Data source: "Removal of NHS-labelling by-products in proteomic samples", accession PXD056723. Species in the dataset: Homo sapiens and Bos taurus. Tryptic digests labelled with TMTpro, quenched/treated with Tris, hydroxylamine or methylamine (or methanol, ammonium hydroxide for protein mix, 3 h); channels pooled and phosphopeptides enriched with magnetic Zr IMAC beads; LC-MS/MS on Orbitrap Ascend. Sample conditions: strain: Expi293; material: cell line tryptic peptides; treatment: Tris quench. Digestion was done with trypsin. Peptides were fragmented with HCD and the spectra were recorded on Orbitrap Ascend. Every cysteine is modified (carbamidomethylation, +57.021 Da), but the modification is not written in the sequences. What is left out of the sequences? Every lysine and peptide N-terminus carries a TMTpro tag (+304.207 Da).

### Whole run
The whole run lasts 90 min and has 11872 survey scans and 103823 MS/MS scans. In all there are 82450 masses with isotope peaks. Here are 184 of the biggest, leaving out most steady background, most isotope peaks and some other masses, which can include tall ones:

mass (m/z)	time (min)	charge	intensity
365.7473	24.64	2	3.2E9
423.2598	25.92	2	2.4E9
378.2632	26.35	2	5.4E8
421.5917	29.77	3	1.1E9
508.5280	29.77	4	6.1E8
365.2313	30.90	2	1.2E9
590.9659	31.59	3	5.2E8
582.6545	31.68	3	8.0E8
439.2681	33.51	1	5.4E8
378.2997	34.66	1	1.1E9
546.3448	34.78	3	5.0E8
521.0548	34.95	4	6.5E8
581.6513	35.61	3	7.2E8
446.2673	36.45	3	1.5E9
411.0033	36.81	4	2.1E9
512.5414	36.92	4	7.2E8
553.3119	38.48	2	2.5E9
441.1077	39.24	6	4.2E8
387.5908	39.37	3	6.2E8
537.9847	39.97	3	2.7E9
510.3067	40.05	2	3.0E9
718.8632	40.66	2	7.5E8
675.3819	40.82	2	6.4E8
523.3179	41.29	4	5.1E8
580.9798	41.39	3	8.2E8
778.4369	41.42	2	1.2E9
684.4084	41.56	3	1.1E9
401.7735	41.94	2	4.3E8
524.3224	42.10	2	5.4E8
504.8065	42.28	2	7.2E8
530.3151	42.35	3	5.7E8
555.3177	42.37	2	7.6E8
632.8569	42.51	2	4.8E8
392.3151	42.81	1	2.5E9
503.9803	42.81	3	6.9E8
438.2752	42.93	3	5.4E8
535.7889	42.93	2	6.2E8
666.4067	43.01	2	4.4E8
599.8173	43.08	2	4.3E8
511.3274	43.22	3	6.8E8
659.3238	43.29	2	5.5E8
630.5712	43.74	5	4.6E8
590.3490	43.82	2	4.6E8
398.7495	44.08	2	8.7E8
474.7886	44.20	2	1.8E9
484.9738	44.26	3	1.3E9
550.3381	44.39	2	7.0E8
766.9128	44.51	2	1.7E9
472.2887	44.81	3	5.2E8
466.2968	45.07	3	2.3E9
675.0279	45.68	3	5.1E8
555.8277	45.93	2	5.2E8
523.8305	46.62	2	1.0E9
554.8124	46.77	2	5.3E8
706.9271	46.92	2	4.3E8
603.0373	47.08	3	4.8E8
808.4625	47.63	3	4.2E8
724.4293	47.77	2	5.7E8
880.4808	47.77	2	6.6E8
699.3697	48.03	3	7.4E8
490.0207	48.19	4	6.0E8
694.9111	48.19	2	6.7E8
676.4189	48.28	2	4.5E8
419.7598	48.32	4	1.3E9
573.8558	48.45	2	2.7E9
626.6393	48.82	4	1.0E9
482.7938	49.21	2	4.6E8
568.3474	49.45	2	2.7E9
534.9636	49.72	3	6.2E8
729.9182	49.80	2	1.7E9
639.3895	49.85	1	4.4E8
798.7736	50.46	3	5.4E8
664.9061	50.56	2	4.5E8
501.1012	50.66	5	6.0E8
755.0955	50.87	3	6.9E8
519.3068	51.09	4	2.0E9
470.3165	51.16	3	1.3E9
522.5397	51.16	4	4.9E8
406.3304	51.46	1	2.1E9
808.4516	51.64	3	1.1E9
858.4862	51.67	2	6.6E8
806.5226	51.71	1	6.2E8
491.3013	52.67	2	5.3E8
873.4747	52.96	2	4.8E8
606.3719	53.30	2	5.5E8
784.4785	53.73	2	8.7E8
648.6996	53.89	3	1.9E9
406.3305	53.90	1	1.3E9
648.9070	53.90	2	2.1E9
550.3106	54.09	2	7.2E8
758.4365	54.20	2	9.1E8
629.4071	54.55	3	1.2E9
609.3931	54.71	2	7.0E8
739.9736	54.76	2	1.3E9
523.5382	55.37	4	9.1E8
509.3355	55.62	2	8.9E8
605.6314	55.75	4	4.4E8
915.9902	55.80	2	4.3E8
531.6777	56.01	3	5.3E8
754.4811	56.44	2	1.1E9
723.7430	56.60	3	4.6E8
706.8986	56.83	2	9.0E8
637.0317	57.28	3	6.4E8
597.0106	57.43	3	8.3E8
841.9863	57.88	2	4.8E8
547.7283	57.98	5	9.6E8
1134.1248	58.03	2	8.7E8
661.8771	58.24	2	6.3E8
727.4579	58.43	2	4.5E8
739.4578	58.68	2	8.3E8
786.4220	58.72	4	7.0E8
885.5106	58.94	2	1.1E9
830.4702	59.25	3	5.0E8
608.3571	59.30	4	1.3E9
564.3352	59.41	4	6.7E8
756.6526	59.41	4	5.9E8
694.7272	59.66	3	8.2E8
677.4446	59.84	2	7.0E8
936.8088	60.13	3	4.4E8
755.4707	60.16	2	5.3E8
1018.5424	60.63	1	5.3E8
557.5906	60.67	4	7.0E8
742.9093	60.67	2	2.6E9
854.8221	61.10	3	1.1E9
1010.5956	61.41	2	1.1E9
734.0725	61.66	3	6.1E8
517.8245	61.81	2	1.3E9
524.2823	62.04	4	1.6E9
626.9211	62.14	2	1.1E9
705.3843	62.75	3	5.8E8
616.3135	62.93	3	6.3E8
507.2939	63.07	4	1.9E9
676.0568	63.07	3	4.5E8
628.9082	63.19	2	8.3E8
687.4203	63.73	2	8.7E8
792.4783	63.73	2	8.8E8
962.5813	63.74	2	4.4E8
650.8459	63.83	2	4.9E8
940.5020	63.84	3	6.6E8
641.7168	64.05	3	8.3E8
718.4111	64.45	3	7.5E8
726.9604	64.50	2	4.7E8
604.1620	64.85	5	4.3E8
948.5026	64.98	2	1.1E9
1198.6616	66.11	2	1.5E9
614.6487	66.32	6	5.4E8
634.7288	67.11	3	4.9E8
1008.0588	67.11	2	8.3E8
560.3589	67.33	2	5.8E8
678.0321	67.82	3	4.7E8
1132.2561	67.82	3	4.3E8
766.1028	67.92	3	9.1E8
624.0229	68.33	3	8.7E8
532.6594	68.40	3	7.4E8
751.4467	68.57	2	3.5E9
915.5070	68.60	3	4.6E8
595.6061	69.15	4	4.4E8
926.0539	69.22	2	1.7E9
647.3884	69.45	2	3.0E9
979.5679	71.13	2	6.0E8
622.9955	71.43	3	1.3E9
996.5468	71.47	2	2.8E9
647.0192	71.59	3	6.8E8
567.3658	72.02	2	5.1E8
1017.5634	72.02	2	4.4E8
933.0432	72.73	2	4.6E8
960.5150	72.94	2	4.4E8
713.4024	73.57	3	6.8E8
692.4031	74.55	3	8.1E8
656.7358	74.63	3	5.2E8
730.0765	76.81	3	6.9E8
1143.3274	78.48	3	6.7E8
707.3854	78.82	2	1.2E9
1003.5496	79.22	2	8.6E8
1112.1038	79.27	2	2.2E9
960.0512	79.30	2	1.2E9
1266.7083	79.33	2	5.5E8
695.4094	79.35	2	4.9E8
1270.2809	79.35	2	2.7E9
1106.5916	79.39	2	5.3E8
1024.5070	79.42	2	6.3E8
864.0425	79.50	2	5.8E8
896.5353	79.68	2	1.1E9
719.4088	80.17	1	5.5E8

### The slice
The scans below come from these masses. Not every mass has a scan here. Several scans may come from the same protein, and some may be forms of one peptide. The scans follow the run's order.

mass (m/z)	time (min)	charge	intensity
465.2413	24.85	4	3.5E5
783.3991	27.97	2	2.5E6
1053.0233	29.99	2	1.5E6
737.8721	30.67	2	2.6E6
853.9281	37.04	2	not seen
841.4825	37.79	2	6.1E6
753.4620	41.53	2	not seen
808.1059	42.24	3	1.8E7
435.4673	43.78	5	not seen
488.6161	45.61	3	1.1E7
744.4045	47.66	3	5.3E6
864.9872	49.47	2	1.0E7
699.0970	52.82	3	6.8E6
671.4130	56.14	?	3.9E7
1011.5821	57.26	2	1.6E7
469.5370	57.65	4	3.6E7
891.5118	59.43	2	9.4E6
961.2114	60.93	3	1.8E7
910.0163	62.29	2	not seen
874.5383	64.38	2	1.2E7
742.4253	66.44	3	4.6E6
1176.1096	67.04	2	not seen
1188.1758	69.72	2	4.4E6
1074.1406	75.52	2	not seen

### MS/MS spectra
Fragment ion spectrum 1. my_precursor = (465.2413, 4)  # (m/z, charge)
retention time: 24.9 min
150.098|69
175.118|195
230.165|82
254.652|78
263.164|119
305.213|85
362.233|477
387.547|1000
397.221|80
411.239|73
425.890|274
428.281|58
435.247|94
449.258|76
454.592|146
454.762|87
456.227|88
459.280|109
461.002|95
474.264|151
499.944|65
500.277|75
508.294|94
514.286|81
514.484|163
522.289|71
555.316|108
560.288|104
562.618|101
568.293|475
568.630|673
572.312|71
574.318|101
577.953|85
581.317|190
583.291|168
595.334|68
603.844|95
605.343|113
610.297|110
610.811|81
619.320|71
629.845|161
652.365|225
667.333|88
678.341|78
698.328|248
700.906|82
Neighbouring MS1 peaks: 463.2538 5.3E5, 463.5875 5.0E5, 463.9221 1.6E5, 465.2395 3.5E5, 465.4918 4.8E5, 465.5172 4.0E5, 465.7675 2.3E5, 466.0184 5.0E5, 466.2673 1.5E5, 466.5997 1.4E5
Top candidate: YDDGRGPPGNPPRR
Confidence: 0.99
Protein: Selenoprotein K (SELENOK, Q9Y6D0)
Peak annotations: 175.118 [y1 +R]; 263.164 [y4++ +PPR]; 397.221 [y7++ +PGN]; 474.264 [y9++ +GP]; 387.547 [y11+++ +GR]; 425.890 [y12+++ +D]; 698.328 [b3 +YDD]; 456.227 [b5++ +GR]; 610.297 [b9++]; 411.239 [y3-NH3]; 508.294 [y4-NH3]; 254.652 [y4-NH3++]; 572.312 [y11-NH3++]; 305.213 [cleaved tag]

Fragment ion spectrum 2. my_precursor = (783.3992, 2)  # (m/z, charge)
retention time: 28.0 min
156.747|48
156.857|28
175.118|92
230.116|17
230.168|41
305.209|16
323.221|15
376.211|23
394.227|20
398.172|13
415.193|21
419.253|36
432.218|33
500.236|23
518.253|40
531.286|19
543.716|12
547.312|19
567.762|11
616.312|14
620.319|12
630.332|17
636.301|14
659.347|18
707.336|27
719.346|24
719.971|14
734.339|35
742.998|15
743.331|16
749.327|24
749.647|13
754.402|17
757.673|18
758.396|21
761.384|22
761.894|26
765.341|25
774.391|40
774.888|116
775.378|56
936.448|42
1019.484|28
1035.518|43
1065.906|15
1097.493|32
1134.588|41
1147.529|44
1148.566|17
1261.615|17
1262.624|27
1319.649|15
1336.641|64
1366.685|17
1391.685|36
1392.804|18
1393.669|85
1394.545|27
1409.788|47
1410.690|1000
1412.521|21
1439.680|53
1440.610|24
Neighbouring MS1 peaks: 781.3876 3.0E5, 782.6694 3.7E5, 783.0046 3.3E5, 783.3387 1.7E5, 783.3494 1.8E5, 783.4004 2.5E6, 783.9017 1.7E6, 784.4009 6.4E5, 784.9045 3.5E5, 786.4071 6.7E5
Top candidate: NQCTQVVQER
Confidence: 0.99
Protein: Desmoplakin (DSP, P15924)
Peak annotations: 175.118 [y1 +R]; 432.218 [y3 +QE]; 531.286 [y4 +V]; 758.396 [y6 +QV]; 1019.484 [y8 +CT]; 1147.529 [y9 +Q]; 419.253 [b1 +N]; 547.312 [b2 +Q]; 707.336 [b3 +C]; 936.448 [b5 +TQ]; 1035.518 [b6 +V]; 1134.588 [b7 +V]; 1262.624 [b8 +Q]; 1391.685 [b9 +E]; 415.193 [y3-NH3]; 774.391 [p-H2O++]; 774.888 [p-NH3++]

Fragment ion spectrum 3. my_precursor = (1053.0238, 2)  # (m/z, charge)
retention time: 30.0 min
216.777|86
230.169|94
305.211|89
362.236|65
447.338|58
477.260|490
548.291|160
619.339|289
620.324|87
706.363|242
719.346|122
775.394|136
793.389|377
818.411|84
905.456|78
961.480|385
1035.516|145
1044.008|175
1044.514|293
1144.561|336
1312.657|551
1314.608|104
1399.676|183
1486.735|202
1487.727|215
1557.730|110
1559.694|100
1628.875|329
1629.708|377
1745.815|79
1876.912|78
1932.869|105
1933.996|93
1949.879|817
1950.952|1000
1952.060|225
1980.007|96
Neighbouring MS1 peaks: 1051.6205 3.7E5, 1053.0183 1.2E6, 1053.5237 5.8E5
Top candidate: GDAASSPAPAASVGSSQGGAR
Confidence: 0.99
Protein: Chromosome transmission fidelity protein 18 homolog (CHTF18, Q8WVB6)
Peak annotations: 719.346 [y8]; 818.411 [y9 +V]; 905.456 [y10 +S]; 1144.561 [y13 +PAA]; 1312.657 [y15 +PA]; 1399.676 [y16 +S]; 1486.735 [y17 +S]; 362.236 [b1 +G]; 477.260 [b2 +D]; 548.291 [b3 +A]; 619.339 [b4 +A]; 706.363 [b5 +S]; 793.389 [b6 +S]; 961.480 [b8 +PA]; 775.394 [b6-H2O]; 1044.008 [p-H2O++]; 1044.514 [p-NH3++]; 305.211 [cleaved tag]; 1487.727 [y17 iso1]

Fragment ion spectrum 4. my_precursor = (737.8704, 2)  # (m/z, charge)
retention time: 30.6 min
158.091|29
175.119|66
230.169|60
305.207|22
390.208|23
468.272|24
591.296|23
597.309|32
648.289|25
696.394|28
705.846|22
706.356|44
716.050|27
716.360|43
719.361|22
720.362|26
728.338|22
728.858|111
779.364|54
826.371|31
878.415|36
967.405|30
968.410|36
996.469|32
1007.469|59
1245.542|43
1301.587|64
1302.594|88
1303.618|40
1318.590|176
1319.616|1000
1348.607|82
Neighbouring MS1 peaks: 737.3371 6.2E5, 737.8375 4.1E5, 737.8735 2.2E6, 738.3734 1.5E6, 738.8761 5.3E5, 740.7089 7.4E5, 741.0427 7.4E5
Top candidate: YEVTSGGGGTSR
Confidence: 0.70
Protein: Desmoplakin (DSP, P15924), if the peptide is right
Peak annotations: 175.119 [y1 +R]; 591.296 [y7]; 779.364 [y9 +TS]; 1007.469 [y11 +EV]; 468.272 [b1 +Y]; 597.309 [b2 +E]; 696.394 [b3 +V]; 158.091 [y1-NH3]; 728.858 [p-H2O++]

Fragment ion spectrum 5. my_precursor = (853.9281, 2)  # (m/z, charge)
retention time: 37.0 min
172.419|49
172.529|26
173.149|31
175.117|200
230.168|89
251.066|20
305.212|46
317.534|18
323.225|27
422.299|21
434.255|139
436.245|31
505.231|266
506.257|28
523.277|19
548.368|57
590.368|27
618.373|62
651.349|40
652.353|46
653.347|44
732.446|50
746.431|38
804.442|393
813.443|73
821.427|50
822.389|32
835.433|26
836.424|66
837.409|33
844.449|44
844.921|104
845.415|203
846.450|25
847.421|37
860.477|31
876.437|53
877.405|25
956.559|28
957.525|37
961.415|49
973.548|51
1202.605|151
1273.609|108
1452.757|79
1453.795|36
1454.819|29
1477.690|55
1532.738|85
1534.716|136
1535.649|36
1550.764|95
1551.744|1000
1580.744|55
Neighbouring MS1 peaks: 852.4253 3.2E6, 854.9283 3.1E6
Top candidate: EALQNINDQSDR
Confidence: 0.99
Protein: Dihydropyrimidinase-related protein 2 (DPYSL2, A0A3Q1MFI5, Bos taurus)
Peak annotations: 175.117 [y1 +R]; 505.231 [y4 +QSD]; 961.415 [y8]; 1273.609 [y11 +ALQ]; 434.255 [b1 +E]; 618.373 [b3 +AL]; 746.431 [b4 +Q]; 860.477 [b5 +N]; 973.548 [b6 +I]; 1202.605 [b8 +ND]; 1532.738 [b11 +QSD]; 590.368 [a3]; 844.921 [p-H2O++]; 845.415 [p-NH3++]; 305.212 [cleaved tag]

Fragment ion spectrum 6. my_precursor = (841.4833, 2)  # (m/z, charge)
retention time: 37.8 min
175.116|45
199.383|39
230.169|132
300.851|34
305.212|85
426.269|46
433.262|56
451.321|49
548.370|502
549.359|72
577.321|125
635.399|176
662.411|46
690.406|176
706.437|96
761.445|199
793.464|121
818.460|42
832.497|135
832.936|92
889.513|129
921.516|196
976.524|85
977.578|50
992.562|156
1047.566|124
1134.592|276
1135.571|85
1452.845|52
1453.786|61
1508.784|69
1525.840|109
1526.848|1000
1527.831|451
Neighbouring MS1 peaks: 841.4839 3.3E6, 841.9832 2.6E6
Top candidate: GAGSIAGASASPK
Confidence: 0.99
Protein: Desmoplakin (DSP, P15924)
Peak annotations: 451.321 [y1 +K]; 548.370 [y2 +P]; 635.399 [y3 +S]; 706.437 [y4 +A]; 793.464 [y5 +S]; 921.516 [y7 +GA]; 992.562 [y8 +A]; 433.262 [b2 +GA]; 577.321 [b4 +GS]; 690.406 [b5 +I]; 761.445 [b6 +A]; 818.460 [b7 +G]; 889.513 [b8 +A]; 976.524 [b9 +S]; 1047.566 [b10 +A]; 1134.592 [b11 +S]; 662.411 [a5]; 305.212 [cleaved tag]

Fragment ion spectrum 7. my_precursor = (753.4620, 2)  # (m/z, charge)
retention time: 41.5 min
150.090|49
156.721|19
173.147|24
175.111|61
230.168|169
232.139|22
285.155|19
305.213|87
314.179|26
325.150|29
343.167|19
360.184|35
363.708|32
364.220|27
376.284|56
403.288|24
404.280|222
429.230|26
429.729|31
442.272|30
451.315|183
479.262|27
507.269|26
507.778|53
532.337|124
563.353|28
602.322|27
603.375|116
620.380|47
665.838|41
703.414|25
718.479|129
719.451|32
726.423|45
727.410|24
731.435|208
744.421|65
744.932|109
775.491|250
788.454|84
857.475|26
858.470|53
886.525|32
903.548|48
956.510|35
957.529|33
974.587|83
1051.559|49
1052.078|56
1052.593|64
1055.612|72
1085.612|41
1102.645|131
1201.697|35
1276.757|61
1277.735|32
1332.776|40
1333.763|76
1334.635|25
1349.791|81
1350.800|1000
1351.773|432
Top candidate: VQAQGPGLK
Confidence: 0.99
Protein: Filamin-B (FLNB, O75369)
Peak annotations: 451.315 [y1 +K]; 718.479 [y4 +PGL]; 775.491 [y5 +G]; 903.548 [y6 +Q]; 974.587 [y7 +A]; 1102.645 [y8 +Q]; 404.280 [b1 +V]; 532.337 [b2 +Q]; 603.375 [b3 +A]; 731.435 [b4 +Q]; 788.454 [b5 +G]; 1055.612 [b8 +PGL]; 886.525 [y6-NH3]; 1085.612 [y8-NH3]; 376.284 [a1]; 305.213 [cleaved tag]

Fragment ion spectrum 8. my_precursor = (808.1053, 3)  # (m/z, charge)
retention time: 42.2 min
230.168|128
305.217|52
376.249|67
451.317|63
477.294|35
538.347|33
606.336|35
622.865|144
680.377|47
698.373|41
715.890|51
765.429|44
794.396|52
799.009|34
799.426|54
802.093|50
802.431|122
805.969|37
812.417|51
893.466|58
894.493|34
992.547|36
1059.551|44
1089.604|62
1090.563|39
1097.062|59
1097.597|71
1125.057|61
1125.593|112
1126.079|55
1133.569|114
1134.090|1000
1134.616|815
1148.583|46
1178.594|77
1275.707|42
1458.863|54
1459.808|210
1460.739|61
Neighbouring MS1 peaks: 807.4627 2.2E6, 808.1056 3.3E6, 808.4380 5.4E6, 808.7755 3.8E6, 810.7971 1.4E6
Top candidate: ATEGMVVADKNCSK
Confidence: 0.99
Protein: Proteasome subunit beta type-7 (PSMB7, Q99436)
Peak annotations: 451.317 [y1 +K]; 538.347 [y2 +S]; 698.373 [y3 +C]; 812.417 [y4 +N]; 622.865 [y5++ +K]; 680.377 [y6++ +D]; 715.890 [y7++ +A]; 765.429 [y8++ +V]; 376.249 [b1 +A]; 477.294 [b2 +T]; 606.336 [b3 +E]; 794.396 [b5 +GM]; 893.466 [b6 +V]; 992.547 [b7 +V]; 1178.594 [b9 +AD]; 805.969 [y9-H2O++]; 802.093 [p-H2O+++]; 802.431 [p-NH3+++]

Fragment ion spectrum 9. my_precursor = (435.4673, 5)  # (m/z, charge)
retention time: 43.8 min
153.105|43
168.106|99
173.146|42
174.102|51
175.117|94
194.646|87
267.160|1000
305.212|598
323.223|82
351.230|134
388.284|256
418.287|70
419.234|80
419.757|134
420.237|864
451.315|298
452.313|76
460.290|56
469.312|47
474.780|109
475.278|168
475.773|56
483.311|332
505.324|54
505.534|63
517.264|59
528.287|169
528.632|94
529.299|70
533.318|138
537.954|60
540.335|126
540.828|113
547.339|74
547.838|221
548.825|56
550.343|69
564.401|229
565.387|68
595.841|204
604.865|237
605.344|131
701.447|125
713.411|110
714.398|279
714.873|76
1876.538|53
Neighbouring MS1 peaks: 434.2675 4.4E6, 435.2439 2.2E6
Top candidate: DLKEIQHHLK
Confidence: 0.99
Protein: Endophilin-A2 (SH3GL1, Q99961)
Peak annotations: 451.315 [y1 +K]; 564.401 [y2 +L]; 701.447 [y3 +H]; 351.230 [y3++]; 419.757 [y4++ +H]; 540.335 [y6++ +IQ]; 604.865 [y7++ +E]; 420.237 [b1 +D]; 533.318 [b2 +L]; 483.311 [b3++ +K]; 547.838 [b4++ +E]; 475.278 [y5-NH3++]; 595.841 [y7-H2O++]; 505.324 [a2]; 305.212 [cleaved tag]

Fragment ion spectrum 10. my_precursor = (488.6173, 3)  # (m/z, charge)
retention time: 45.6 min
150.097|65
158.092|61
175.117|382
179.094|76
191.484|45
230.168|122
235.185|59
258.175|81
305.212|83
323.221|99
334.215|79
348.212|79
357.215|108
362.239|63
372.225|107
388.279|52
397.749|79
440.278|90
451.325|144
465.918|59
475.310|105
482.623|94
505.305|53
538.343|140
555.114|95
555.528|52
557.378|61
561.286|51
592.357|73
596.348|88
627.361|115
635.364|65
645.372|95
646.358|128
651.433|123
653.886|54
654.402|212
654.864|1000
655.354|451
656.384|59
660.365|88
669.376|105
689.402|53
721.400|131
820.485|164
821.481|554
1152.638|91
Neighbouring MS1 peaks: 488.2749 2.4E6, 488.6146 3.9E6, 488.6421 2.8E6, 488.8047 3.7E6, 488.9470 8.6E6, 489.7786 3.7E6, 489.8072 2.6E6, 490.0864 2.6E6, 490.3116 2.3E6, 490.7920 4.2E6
Top candidate: LSSEVEALRR
Confidence: 0.95
Protein: Desmoplakin (DSP, P15924)
Peak annotations: 175.117 [y1 +R]; 258.175 [y4++ +ALR]; 372.225 [y6++ +VE]; 592.357 [b3 +LSS]; 721.400 [b4 +E]; 820.485 [b5 +V]; 645.372 [b9++]; 158.092 [y1-NH3]; 627.361 [y5-NH3]; 482.623 [p-H2O+++]; 305.212 [cleaved tag]

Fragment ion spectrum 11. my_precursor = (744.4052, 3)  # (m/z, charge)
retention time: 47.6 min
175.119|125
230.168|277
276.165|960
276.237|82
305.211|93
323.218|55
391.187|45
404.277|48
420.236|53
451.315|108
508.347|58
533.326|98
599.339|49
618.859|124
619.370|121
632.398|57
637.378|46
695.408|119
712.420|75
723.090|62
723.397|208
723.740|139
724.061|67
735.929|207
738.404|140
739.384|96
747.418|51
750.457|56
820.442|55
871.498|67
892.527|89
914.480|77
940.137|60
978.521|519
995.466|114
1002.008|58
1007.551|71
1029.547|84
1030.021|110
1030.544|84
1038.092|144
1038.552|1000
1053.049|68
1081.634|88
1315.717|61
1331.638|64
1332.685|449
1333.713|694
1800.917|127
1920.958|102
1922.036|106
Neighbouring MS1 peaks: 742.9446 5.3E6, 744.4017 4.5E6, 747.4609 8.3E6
Top candidate: VEVGKDQEFTVDTR
Confidence: 0.99
Protein: Filamin-B (FLNB, O75369)
Peak annotations: 175.119 [y1 +R]; 276.165 [y2 +T]; 391.187 [y3 +D]; 995.466 [y8]; 914.480 [y13++]; 404.277 [b1 +V]; 533.326 [b2 +E]; 632.398 [b3 +V]; 618.859 [b6++ +GKD]; 747.418 [b8++ +QE]; 871.498 [b10++ +FT]; 978.521 [b12++ +VD]; 738.404 [p-H2O+++]; 305.211 [cleaved tag]

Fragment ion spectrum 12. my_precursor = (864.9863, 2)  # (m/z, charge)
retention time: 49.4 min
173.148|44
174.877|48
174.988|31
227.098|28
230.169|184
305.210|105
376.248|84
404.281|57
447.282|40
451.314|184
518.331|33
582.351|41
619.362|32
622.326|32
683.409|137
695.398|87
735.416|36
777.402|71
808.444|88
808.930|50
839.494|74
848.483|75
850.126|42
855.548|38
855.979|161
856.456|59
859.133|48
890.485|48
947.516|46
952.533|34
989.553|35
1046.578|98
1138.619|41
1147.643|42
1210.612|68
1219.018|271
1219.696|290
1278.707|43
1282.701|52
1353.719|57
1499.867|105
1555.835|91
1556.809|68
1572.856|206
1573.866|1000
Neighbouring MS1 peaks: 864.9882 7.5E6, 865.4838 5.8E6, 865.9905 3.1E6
Top candidate: AAGSGELGVTMK
Confidence: 0.99
Protein: Filamin-B (FLNB, O75369)
Peak annotations: 451.314 [y1 +K]; 582.351 [y2 +M]; 683.409 [y3 +T]; 839.494 [y5 +GV]; 1138.619 [y8 +GEL]; 1282.701 [y10 +GS]; 1353.719 [y11 +A]; 376.248 [b1 +A]; 447.282 [b2 +A]; 777.402 [b6]; 890.485 [b7 +L]; 947.516 [b8 +G]; 1046.578 [b9 +V]; 1147.643 [b10 +T]; 855.979 [p-H2O++]

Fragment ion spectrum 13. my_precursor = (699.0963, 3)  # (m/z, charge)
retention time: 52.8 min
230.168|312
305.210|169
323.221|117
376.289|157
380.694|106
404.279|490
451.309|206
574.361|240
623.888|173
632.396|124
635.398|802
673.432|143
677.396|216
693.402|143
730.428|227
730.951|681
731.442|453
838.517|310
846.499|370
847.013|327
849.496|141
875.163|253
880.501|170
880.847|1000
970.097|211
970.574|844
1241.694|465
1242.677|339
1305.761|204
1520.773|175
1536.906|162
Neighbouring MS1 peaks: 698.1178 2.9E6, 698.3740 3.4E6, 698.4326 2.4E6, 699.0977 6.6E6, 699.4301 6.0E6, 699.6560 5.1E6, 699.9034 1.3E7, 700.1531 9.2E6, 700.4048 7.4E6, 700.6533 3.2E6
Top candidate: VPVKDVVDPSK
Confidence: 0.99
Protein: Filamin-B (FLNB, O75369)
Peak annotations: 451.309 [y1 +K]; 635.398 [y3 +PS]; 849.496 [y5 +VD]; 846.499 [y10++]; 404.279 [b1 +V]; 574.361 [b5++]; 623.888 [b6++ +V]; 673.432 [b7++ +V]; 730.951 [b8++ +D]; 376.289 [a1]; 305.210 [cleaved tag]

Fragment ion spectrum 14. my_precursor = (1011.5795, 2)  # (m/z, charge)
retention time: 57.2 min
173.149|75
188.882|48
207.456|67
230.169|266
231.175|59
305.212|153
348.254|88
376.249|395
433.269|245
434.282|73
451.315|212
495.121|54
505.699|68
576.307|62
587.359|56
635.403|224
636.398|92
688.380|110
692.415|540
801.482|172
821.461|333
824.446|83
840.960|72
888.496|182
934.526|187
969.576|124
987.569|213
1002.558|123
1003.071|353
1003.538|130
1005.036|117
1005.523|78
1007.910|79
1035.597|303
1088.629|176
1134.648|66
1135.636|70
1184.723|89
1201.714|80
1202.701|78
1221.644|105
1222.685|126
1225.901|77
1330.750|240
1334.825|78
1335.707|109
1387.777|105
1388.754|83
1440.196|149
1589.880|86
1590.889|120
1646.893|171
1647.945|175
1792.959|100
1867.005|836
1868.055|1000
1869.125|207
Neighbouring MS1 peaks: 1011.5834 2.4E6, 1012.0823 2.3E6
Top candidate: AGPGTLSVTIEGPSK
Confidence: 0.99
Protein: Filamin-B (FLNB, O75369)
Peak annotations: 451.315 [y1 +K]; 635.403 [y3 +PS]; 692.415 [y4 +G]; 821.461 [y5 +E]; 1035.597 [y7 +TI]; 1134.648 [y8 +V]; 1589.880 [y13]; 1646.893 [y14 +G]; 376.249 [b1 +A]; 433.269 [b2 +G]; 688.380 [b5 +PGT]; 801.482 [b6 +L]; 888.496 [b7 +S]; 987.569 [b8 +V]; 1088.629 [b9 +T]; 1201.714 [b10 +I]; 1330.750 [b11 +E]; 1387.777 [b12 +G]; 434.282 [y1-NH3]; 969.576 [b8-H2O]; 348.254 [a1]; 1002.558 [p-H2O++]; 1003.071 [p-NH3++]; 305.212 [cleaved tag]; 1590.889 [y13 iso1]

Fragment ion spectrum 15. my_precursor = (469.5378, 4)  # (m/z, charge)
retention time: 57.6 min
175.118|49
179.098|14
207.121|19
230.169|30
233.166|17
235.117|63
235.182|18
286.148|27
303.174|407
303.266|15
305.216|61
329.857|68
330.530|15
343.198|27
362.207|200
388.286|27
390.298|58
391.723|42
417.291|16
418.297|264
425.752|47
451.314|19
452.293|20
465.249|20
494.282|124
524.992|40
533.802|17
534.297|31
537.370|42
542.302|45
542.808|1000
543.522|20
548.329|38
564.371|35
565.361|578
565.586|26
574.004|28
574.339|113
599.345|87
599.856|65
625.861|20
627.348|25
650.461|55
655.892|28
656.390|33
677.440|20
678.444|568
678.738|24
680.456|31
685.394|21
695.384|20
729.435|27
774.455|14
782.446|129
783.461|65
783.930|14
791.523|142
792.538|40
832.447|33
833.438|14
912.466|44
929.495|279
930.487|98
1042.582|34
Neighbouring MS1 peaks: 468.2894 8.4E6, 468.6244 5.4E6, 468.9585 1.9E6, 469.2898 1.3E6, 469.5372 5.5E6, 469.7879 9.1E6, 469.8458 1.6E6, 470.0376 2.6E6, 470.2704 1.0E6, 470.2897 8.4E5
Top candidate: LFLLPHKDQR
Confidence: 0.99
Protein: FACT complex subunit SSRP1 (SSRP1, Q08945)
Peak annotations: 175.118 [y1 +R]; 303.174 [y2 +Q]; 425.752 [y4++ +KD]; 494.282 [y5++ +H]; 329.857 [y5+++]; 542.808 [y6++ +P]; 362.207 [y6+++]; 599.345 [y7++ +L]; 655.892 [y8++ +L]; 418.297 [b1 +L]; 565.361 [b2 +F]; 678.444 [b3 +L]; 791.523 [b4 +L]; 524.992 [b8+++]; 286.148 [y2-NH3]; 533.802 [y6-H2O++]; 534.297 [y6-NH3++]; 390.298 [a1]; 537.370 [a2]; 207.121 [int PH-CO]; 235.117 [int PH]; 548.329 [int KD]; 782.446 [int PHKD]; 656.390 [y8++ iso1]

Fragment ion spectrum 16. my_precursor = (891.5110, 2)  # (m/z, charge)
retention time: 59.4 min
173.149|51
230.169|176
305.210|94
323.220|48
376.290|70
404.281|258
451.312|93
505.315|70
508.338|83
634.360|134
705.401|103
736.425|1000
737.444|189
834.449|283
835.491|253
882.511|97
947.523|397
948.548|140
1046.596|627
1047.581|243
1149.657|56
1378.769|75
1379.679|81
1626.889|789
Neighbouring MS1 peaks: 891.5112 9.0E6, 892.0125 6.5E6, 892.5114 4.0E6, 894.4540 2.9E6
Top candidate: VTEAEIVPMGK
Confidence: 0.99
Protein: Filamin-B (FLNB, O75369)
Peak annotations: 451.312 [y1 +K]; 508.338 [y2 +G]; 736.425 [y4 +PM]; 835.491 [y5 +V]; 1378.769 [y10]; 404.281 [b1 +V]; 505.315 [b2 +T]; 634.360 [b3 +E]; 705.401 [b4 +A]; 834.449 [b5 +E]; 947.523 [b6 +I]; 1046.596 [b7 +V]; 376.290 [a1]; 882.511 [p-H2O++]; 305.210 [cleaved tag]

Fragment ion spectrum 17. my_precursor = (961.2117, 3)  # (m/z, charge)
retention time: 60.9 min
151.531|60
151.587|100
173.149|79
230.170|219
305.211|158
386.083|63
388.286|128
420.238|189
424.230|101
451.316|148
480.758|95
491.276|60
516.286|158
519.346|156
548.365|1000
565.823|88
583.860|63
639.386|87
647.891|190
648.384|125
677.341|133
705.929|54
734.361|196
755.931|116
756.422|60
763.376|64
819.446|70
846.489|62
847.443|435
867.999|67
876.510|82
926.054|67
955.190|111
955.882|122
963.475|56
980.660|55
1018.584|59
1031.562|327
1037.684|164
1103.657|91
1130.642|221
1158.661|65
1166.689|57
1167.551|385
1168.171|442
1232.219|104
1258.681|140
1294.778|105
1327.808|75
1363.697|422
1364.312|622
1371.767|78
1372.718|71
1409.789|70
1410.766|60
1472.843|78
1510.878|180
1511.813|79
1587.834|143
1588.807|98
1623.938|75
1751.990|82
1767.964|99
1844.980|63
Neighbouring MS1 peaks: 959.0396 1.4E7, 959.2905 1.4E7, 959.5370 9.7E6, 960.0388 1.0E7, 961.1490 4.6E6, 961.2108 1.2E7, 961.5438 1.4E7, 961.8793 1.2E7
Top candidate: DAGEGLLAVQITDQEGKPK
Confidence: 0.99
Protein: Filamin-B (FLNB, O75369)
Peak annotations: 451.316 [y1 +K]; 548.365 [y2 +P]; 980.660 [y3 +K]; 1037.684 [y4 +G]; 519.346 [y4++]; 583.860 [y5++ +E]; 1294.778 [y6 +Q]; 647.891 [y6++]; 1409.789 [y7 +D]; 1510.878 [y8 +T]; 755.931 [y8++]; 1623.938 [y9 +I]; 1751.990 [y10 +Q]; 876.510 [y10++]; 926.054 [y11++ +V]; 420.238 [b1 +D]; 491.276 [b2 +A]; 677.341 [b4 +GE]; 734.361 [b5 +G]; 847.443 [b6 +L]; 1031.562 [b8 +LA]; 1130.642 [b9 +V]; 1258.681 [b10 +Q]; 1371.767 [b11 +I]; 1472.843 [b12 +T]; 1587.834 [b13 +D]; 1844.980 [b15 +QE]; 639.386 [y6-NH3++]; 867.999 [y10-NH3++]; 1158.661 [y16-H2O++]; 819.446 [a6]; 955.190 [p-H2O+++]; 305.211 [cleaved tag]

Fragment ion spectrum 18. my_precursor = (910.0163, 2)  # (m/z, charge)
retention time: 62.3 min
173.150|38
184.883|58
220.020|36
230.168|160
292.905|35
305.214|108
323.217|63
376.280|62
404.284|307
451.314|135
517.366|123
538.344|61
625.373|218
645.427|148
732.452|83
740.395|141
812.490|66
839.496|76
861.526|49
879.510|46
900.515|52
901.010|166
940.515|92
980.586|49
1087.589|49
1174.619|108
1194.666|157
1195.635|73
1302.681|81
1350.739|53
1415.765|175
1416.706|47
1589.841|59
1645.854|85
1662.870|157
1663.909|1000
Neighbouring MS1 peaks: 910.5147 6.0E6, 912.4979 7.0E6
Top candidate: VLQSFTVDSSK
Confidence: 0.99
Protein: Filamin-B (FLNB, O75369)
Peak annotations: 451.314 [y1 +K]; 538.344 [y2 +S]; 625.373 [y3 +S]; 740.395 [y4 +D]; 940.515 [y6 +TV]; 1087.589 [y7 +F]; 1174.619 [y8 +S]; 1302.681 [y9 +Q]; 1415.765 [y10 +L]; 404.284 [b1 +V]; 517.366 [b2 +L]; 645.427 [b3 +Q]; 732.452 [b4 +S]; 879.510 [b5 +F]; 980.586 [b6 +T]; 1194.666 [b8 +VD]; 861.526 [b5-H2O]; 1350.739 [b10-H2O]; 376.280 [a1]; 901.010 [p-H2O++]; 305.214 [cleaved tag]

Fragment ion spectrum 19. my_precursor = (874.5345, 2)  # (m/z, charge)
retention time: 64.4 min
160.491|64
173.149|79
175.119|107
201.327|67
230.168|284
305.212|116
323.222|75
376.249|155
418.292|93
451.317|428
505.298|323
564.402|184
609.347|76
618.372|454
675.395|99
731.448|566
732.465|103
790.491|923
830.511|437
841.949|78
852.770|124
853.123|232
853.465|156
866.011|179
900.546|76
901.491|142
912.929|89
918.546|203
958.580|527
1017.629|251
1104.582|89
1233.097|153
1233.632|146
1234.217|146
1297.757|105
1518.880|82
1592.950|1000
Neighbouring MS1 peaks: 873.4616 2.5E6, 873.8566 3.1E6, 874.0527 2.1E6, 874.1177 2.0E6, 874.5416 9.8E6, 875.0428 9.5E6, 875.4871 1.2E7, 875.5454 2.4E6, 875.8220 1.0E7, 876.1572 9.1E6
Top candidate: AELIVQPELK
Confidence: 0.99
Protein: Desmoplakin (DSP, P15924)
Peak annotations: 451.317 [y1 +K]; 564.402 [y2 +L]; 790.491 [y4 +PE]; 918.546 [y5 +Q]; 1017.629 [y6 +V]; 376.249 [b1 +A]; 505.298 [b2 +E]; 618.372 [b3 +L]; 731.448 [b4 +I]; 830.511 [b5 +V]; 958.580 [b6 +Q]; 1297.757 [b9 +PEL]; 900.546 [y5-H2O]; 866.011 [p-NH3++]; 305.212 [cleaved tag]

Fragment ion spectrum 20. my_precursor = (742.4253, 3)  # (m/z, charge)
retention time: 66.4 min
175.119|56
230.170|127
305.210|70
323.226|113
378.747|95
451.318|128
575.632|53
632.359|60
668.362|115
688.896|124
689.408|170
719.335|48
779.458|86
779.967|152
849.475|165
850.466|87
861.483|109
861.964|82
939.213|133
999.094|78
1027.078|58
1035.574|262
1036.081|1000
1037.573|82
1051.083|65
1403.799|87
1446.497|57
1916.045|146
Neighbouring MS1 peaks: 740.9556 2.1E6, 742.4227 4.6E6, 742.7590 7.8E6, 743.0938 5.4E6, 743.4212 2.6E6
Top candidate: TFDYKIPYTTVLR
Confidence: 0.90
Protein: FACT complex subunit SSRP1 (SSRP1, Q08945)
Peak annotations: 175.119 [y1 +R]; 849.475 [y7]; 779.458 [y10++ +YKI]; 668.362 [b3 +TFD]; 632.359 [b5++ +YK]; 688.896 [b6++ +I]; 689.408 [y9-NH3++]; 305.210 [cleaved tag]

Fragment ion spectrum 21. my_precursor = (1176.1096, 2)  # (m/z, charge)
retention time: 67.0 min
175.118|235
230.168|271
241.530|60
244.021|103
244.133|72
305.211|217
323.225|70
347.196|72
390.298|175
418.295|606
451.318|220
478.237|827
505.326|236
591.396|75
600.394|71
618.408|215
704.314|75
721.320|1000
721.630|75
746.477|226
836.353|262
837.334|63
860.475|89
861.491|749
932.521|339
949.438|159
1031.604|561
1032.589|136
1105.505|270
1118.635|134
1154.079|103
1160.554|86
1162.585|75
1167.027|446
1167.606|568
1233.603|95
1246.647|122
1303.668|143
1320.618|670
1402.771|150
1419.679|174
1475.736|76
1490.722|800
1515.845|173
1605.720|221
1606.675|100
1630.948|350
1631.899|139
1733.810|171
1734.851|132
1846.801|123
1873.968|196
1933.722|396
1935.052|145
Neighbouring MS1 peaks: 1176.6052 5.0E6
Top candidate: LSLQDAVSQGVIDQDMATR
Confidence: 0.99
Protein: Desmoplakin (DSP, P15924)
Peak annotations: 175.118 [y1 +R]; 347.196 [y3 +AT]; 478.237 [y4 +M]; 721.320 [y6 +QD]; 836.353 [y7 +D]; 949.438 [y8 +I]; 1105.505 [y10 +GV]; 1233.603 [y11 +Q]; 1320.618 [y12 +S]; 1419.679 [y13 +V]; 1490.722 [y14 +A]; 1605.720 [y15 +D]; 1733.810 [y16 +Q]; 418.295 [b1 +L]; 505.326 [b2 +S]; 618.408 [b3 +L]; 746.477 [b4 +Q]; 861.491 [b5 +D]; 932.521 [b6 +A]; 1031.604 [b7 +V]; 1118.635 [b8 +S]; 1402.771 [b11 +QGV]; 1515.845 [b12 +I]; 1873.968 [b15 +DQD]; 704.314 [y6-NH3]; 600.394 [b3-H2O]; 390.298 [a1]; 1167.606 [p-NH3++]; 305.211 [cleaved tag]

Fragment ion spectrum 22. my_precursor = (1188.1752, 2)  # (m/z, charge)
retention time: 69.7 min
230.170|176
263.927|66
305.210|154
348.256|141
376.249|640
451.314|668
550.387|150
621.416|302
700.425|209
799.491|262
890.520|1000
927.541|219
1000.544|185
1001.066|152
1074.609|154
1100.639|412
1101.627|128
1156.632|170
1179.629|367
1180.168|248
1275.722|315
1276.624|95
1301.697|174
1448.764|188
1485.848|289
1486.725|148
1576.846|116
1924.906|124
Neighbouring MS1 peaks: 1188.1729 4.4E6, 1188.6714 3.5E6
Top candidate: APLNVQFNSPLPGDAVK
Confidence: 0.99
Protein: Filamin-B (FLNB, O75369)
Peak annotations: 451.314 [y1 +K]; 550.387 [y2 +V]; 621.416 [y3 +A]; 890.520 [y6 +PGD]; 1100.639 [y8 +PL]; 1448.764 [y11 +FNS]; 1576.846 [y12 +Q]; 1000.544 [y16++]; 376.249 [b1 +A]; 700.425 [b4 +PLN]; 799.491 [b5 +V]; 927.541 [b6 +Q]; 1074.609 [b7 +F]; 1275.722 [b9 +NS]; 1485.848 [b11 +PL]; 348.256 [a1]; 305.210 [cleaved tag]

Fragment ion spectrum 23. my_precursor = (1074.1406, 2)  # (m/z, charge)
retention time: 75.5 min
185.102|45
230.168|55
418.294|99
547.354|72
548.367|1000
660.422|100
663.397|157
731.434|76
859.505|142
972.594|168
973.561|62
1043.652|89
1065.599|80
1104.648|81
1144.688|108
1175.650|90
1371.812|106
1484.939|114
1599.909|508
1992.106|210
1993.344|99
Top candidate: LLEAQIATGGIIDPK
Confidence: 0.99
Protein: Desmoplakin (DSP, P15924)
Peak annotations: 548.367 [y2 +PK]; 663.397 [y3 +D]; 1104.648 [y8]; 418.294 [b1 +L]; 660.422 [b3 +LE]; 859.505 [b5 +AQ]; 972.594 [b6 +I]; 1043.652 [b7 +A]; 1144.688 [b8 +T]; 1371.812 [b11 +GGI]; 1599.909 [b13 +ID]

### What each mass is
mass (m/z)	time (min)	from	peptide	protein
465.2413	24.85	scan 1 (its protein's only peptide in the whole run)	YDDGRGPPGNPPRR	SELENOK (rests on one peptide)
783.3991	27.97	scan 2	NQCTQVVQER	DSP
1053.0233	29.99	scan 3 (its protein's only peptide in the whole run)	GDAASSPAPAASVGSSQGGAR	CHTF18 (rests on one peptide)
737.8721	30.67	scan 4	YEVTSGGGGTSR (uncertain)	DSP, if the peptide is right
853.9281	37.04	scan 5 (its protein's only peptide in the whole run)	EALQNINDQSDR	DPYSL2 (rests on one peptide)
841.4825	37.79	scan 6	GAGSIAGASASPK	DSP
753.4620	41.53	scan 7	VQAQGPGLK	FLNB
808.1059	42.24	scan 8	ATEGMVVADKNCSK	PSMB7
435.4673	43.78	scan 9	DLKEIQHHLK	SH3GL1
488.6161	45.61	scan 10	LSSEVEALRR	DSP
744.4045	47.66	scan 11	VEVGKDQEFTVDTR	FLNB
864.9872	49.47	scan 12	AAGSGELGVTMK	FLNB
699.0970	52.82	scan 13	VPVKDVVDPSK	FLNB
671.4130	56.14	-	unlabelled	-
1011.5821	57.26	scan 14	AGPGTLSVTIEGPSK	FLNB
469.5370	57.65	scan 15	LFLLPHKDQR	SSRP1
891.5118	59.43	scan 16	VTEAEIVPMGK	FLNB
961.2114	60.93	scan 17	DAGEGLLAVQITDQEGKPK	FLNB
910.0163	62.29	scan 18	VLQSFTVDSSK	FLNB
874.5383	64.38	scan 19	AELIVQPELK	DSP
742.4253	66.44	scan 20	TFDYKIPYTTVLR	SSRP1
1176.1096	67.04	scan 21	LSLQDAVSQGVIDQDMATR	DSP
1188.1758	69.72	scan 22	APLNVQFNSPLPGDAVK	FLNB
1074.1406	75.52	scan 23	LLEAQIATGGIIDPK	DSP

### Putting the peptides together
- Scans 2, 6, 10, 19, 21 and 23: 6 peptides of Desmoplakin (DSP, P15924). These scans cover residues 85-94, 1657-1666, 1803-1812, 2014-2026, 2367-2381 and 2669-2687 of its 2871 residues. Scan 4 may belong here too.
- Scans 7, 11, 12, 13, 14, 16, 17, 18 and 22: 9 peptides of Filamin-B (FLNB, O75369). These scans cover residues 481-492, 878-894, 956-969, 1331-1339, 1413-1423, 1439-1449, 1546-1564, 2140-2150 and 2412-2426 of its 2602 residues.
- Scans 15 and 20: 2 peptides of FACT complex subunit SSRP1 (SSRP1, Q08945). These scans cover residues 229-251 of its 709 residues.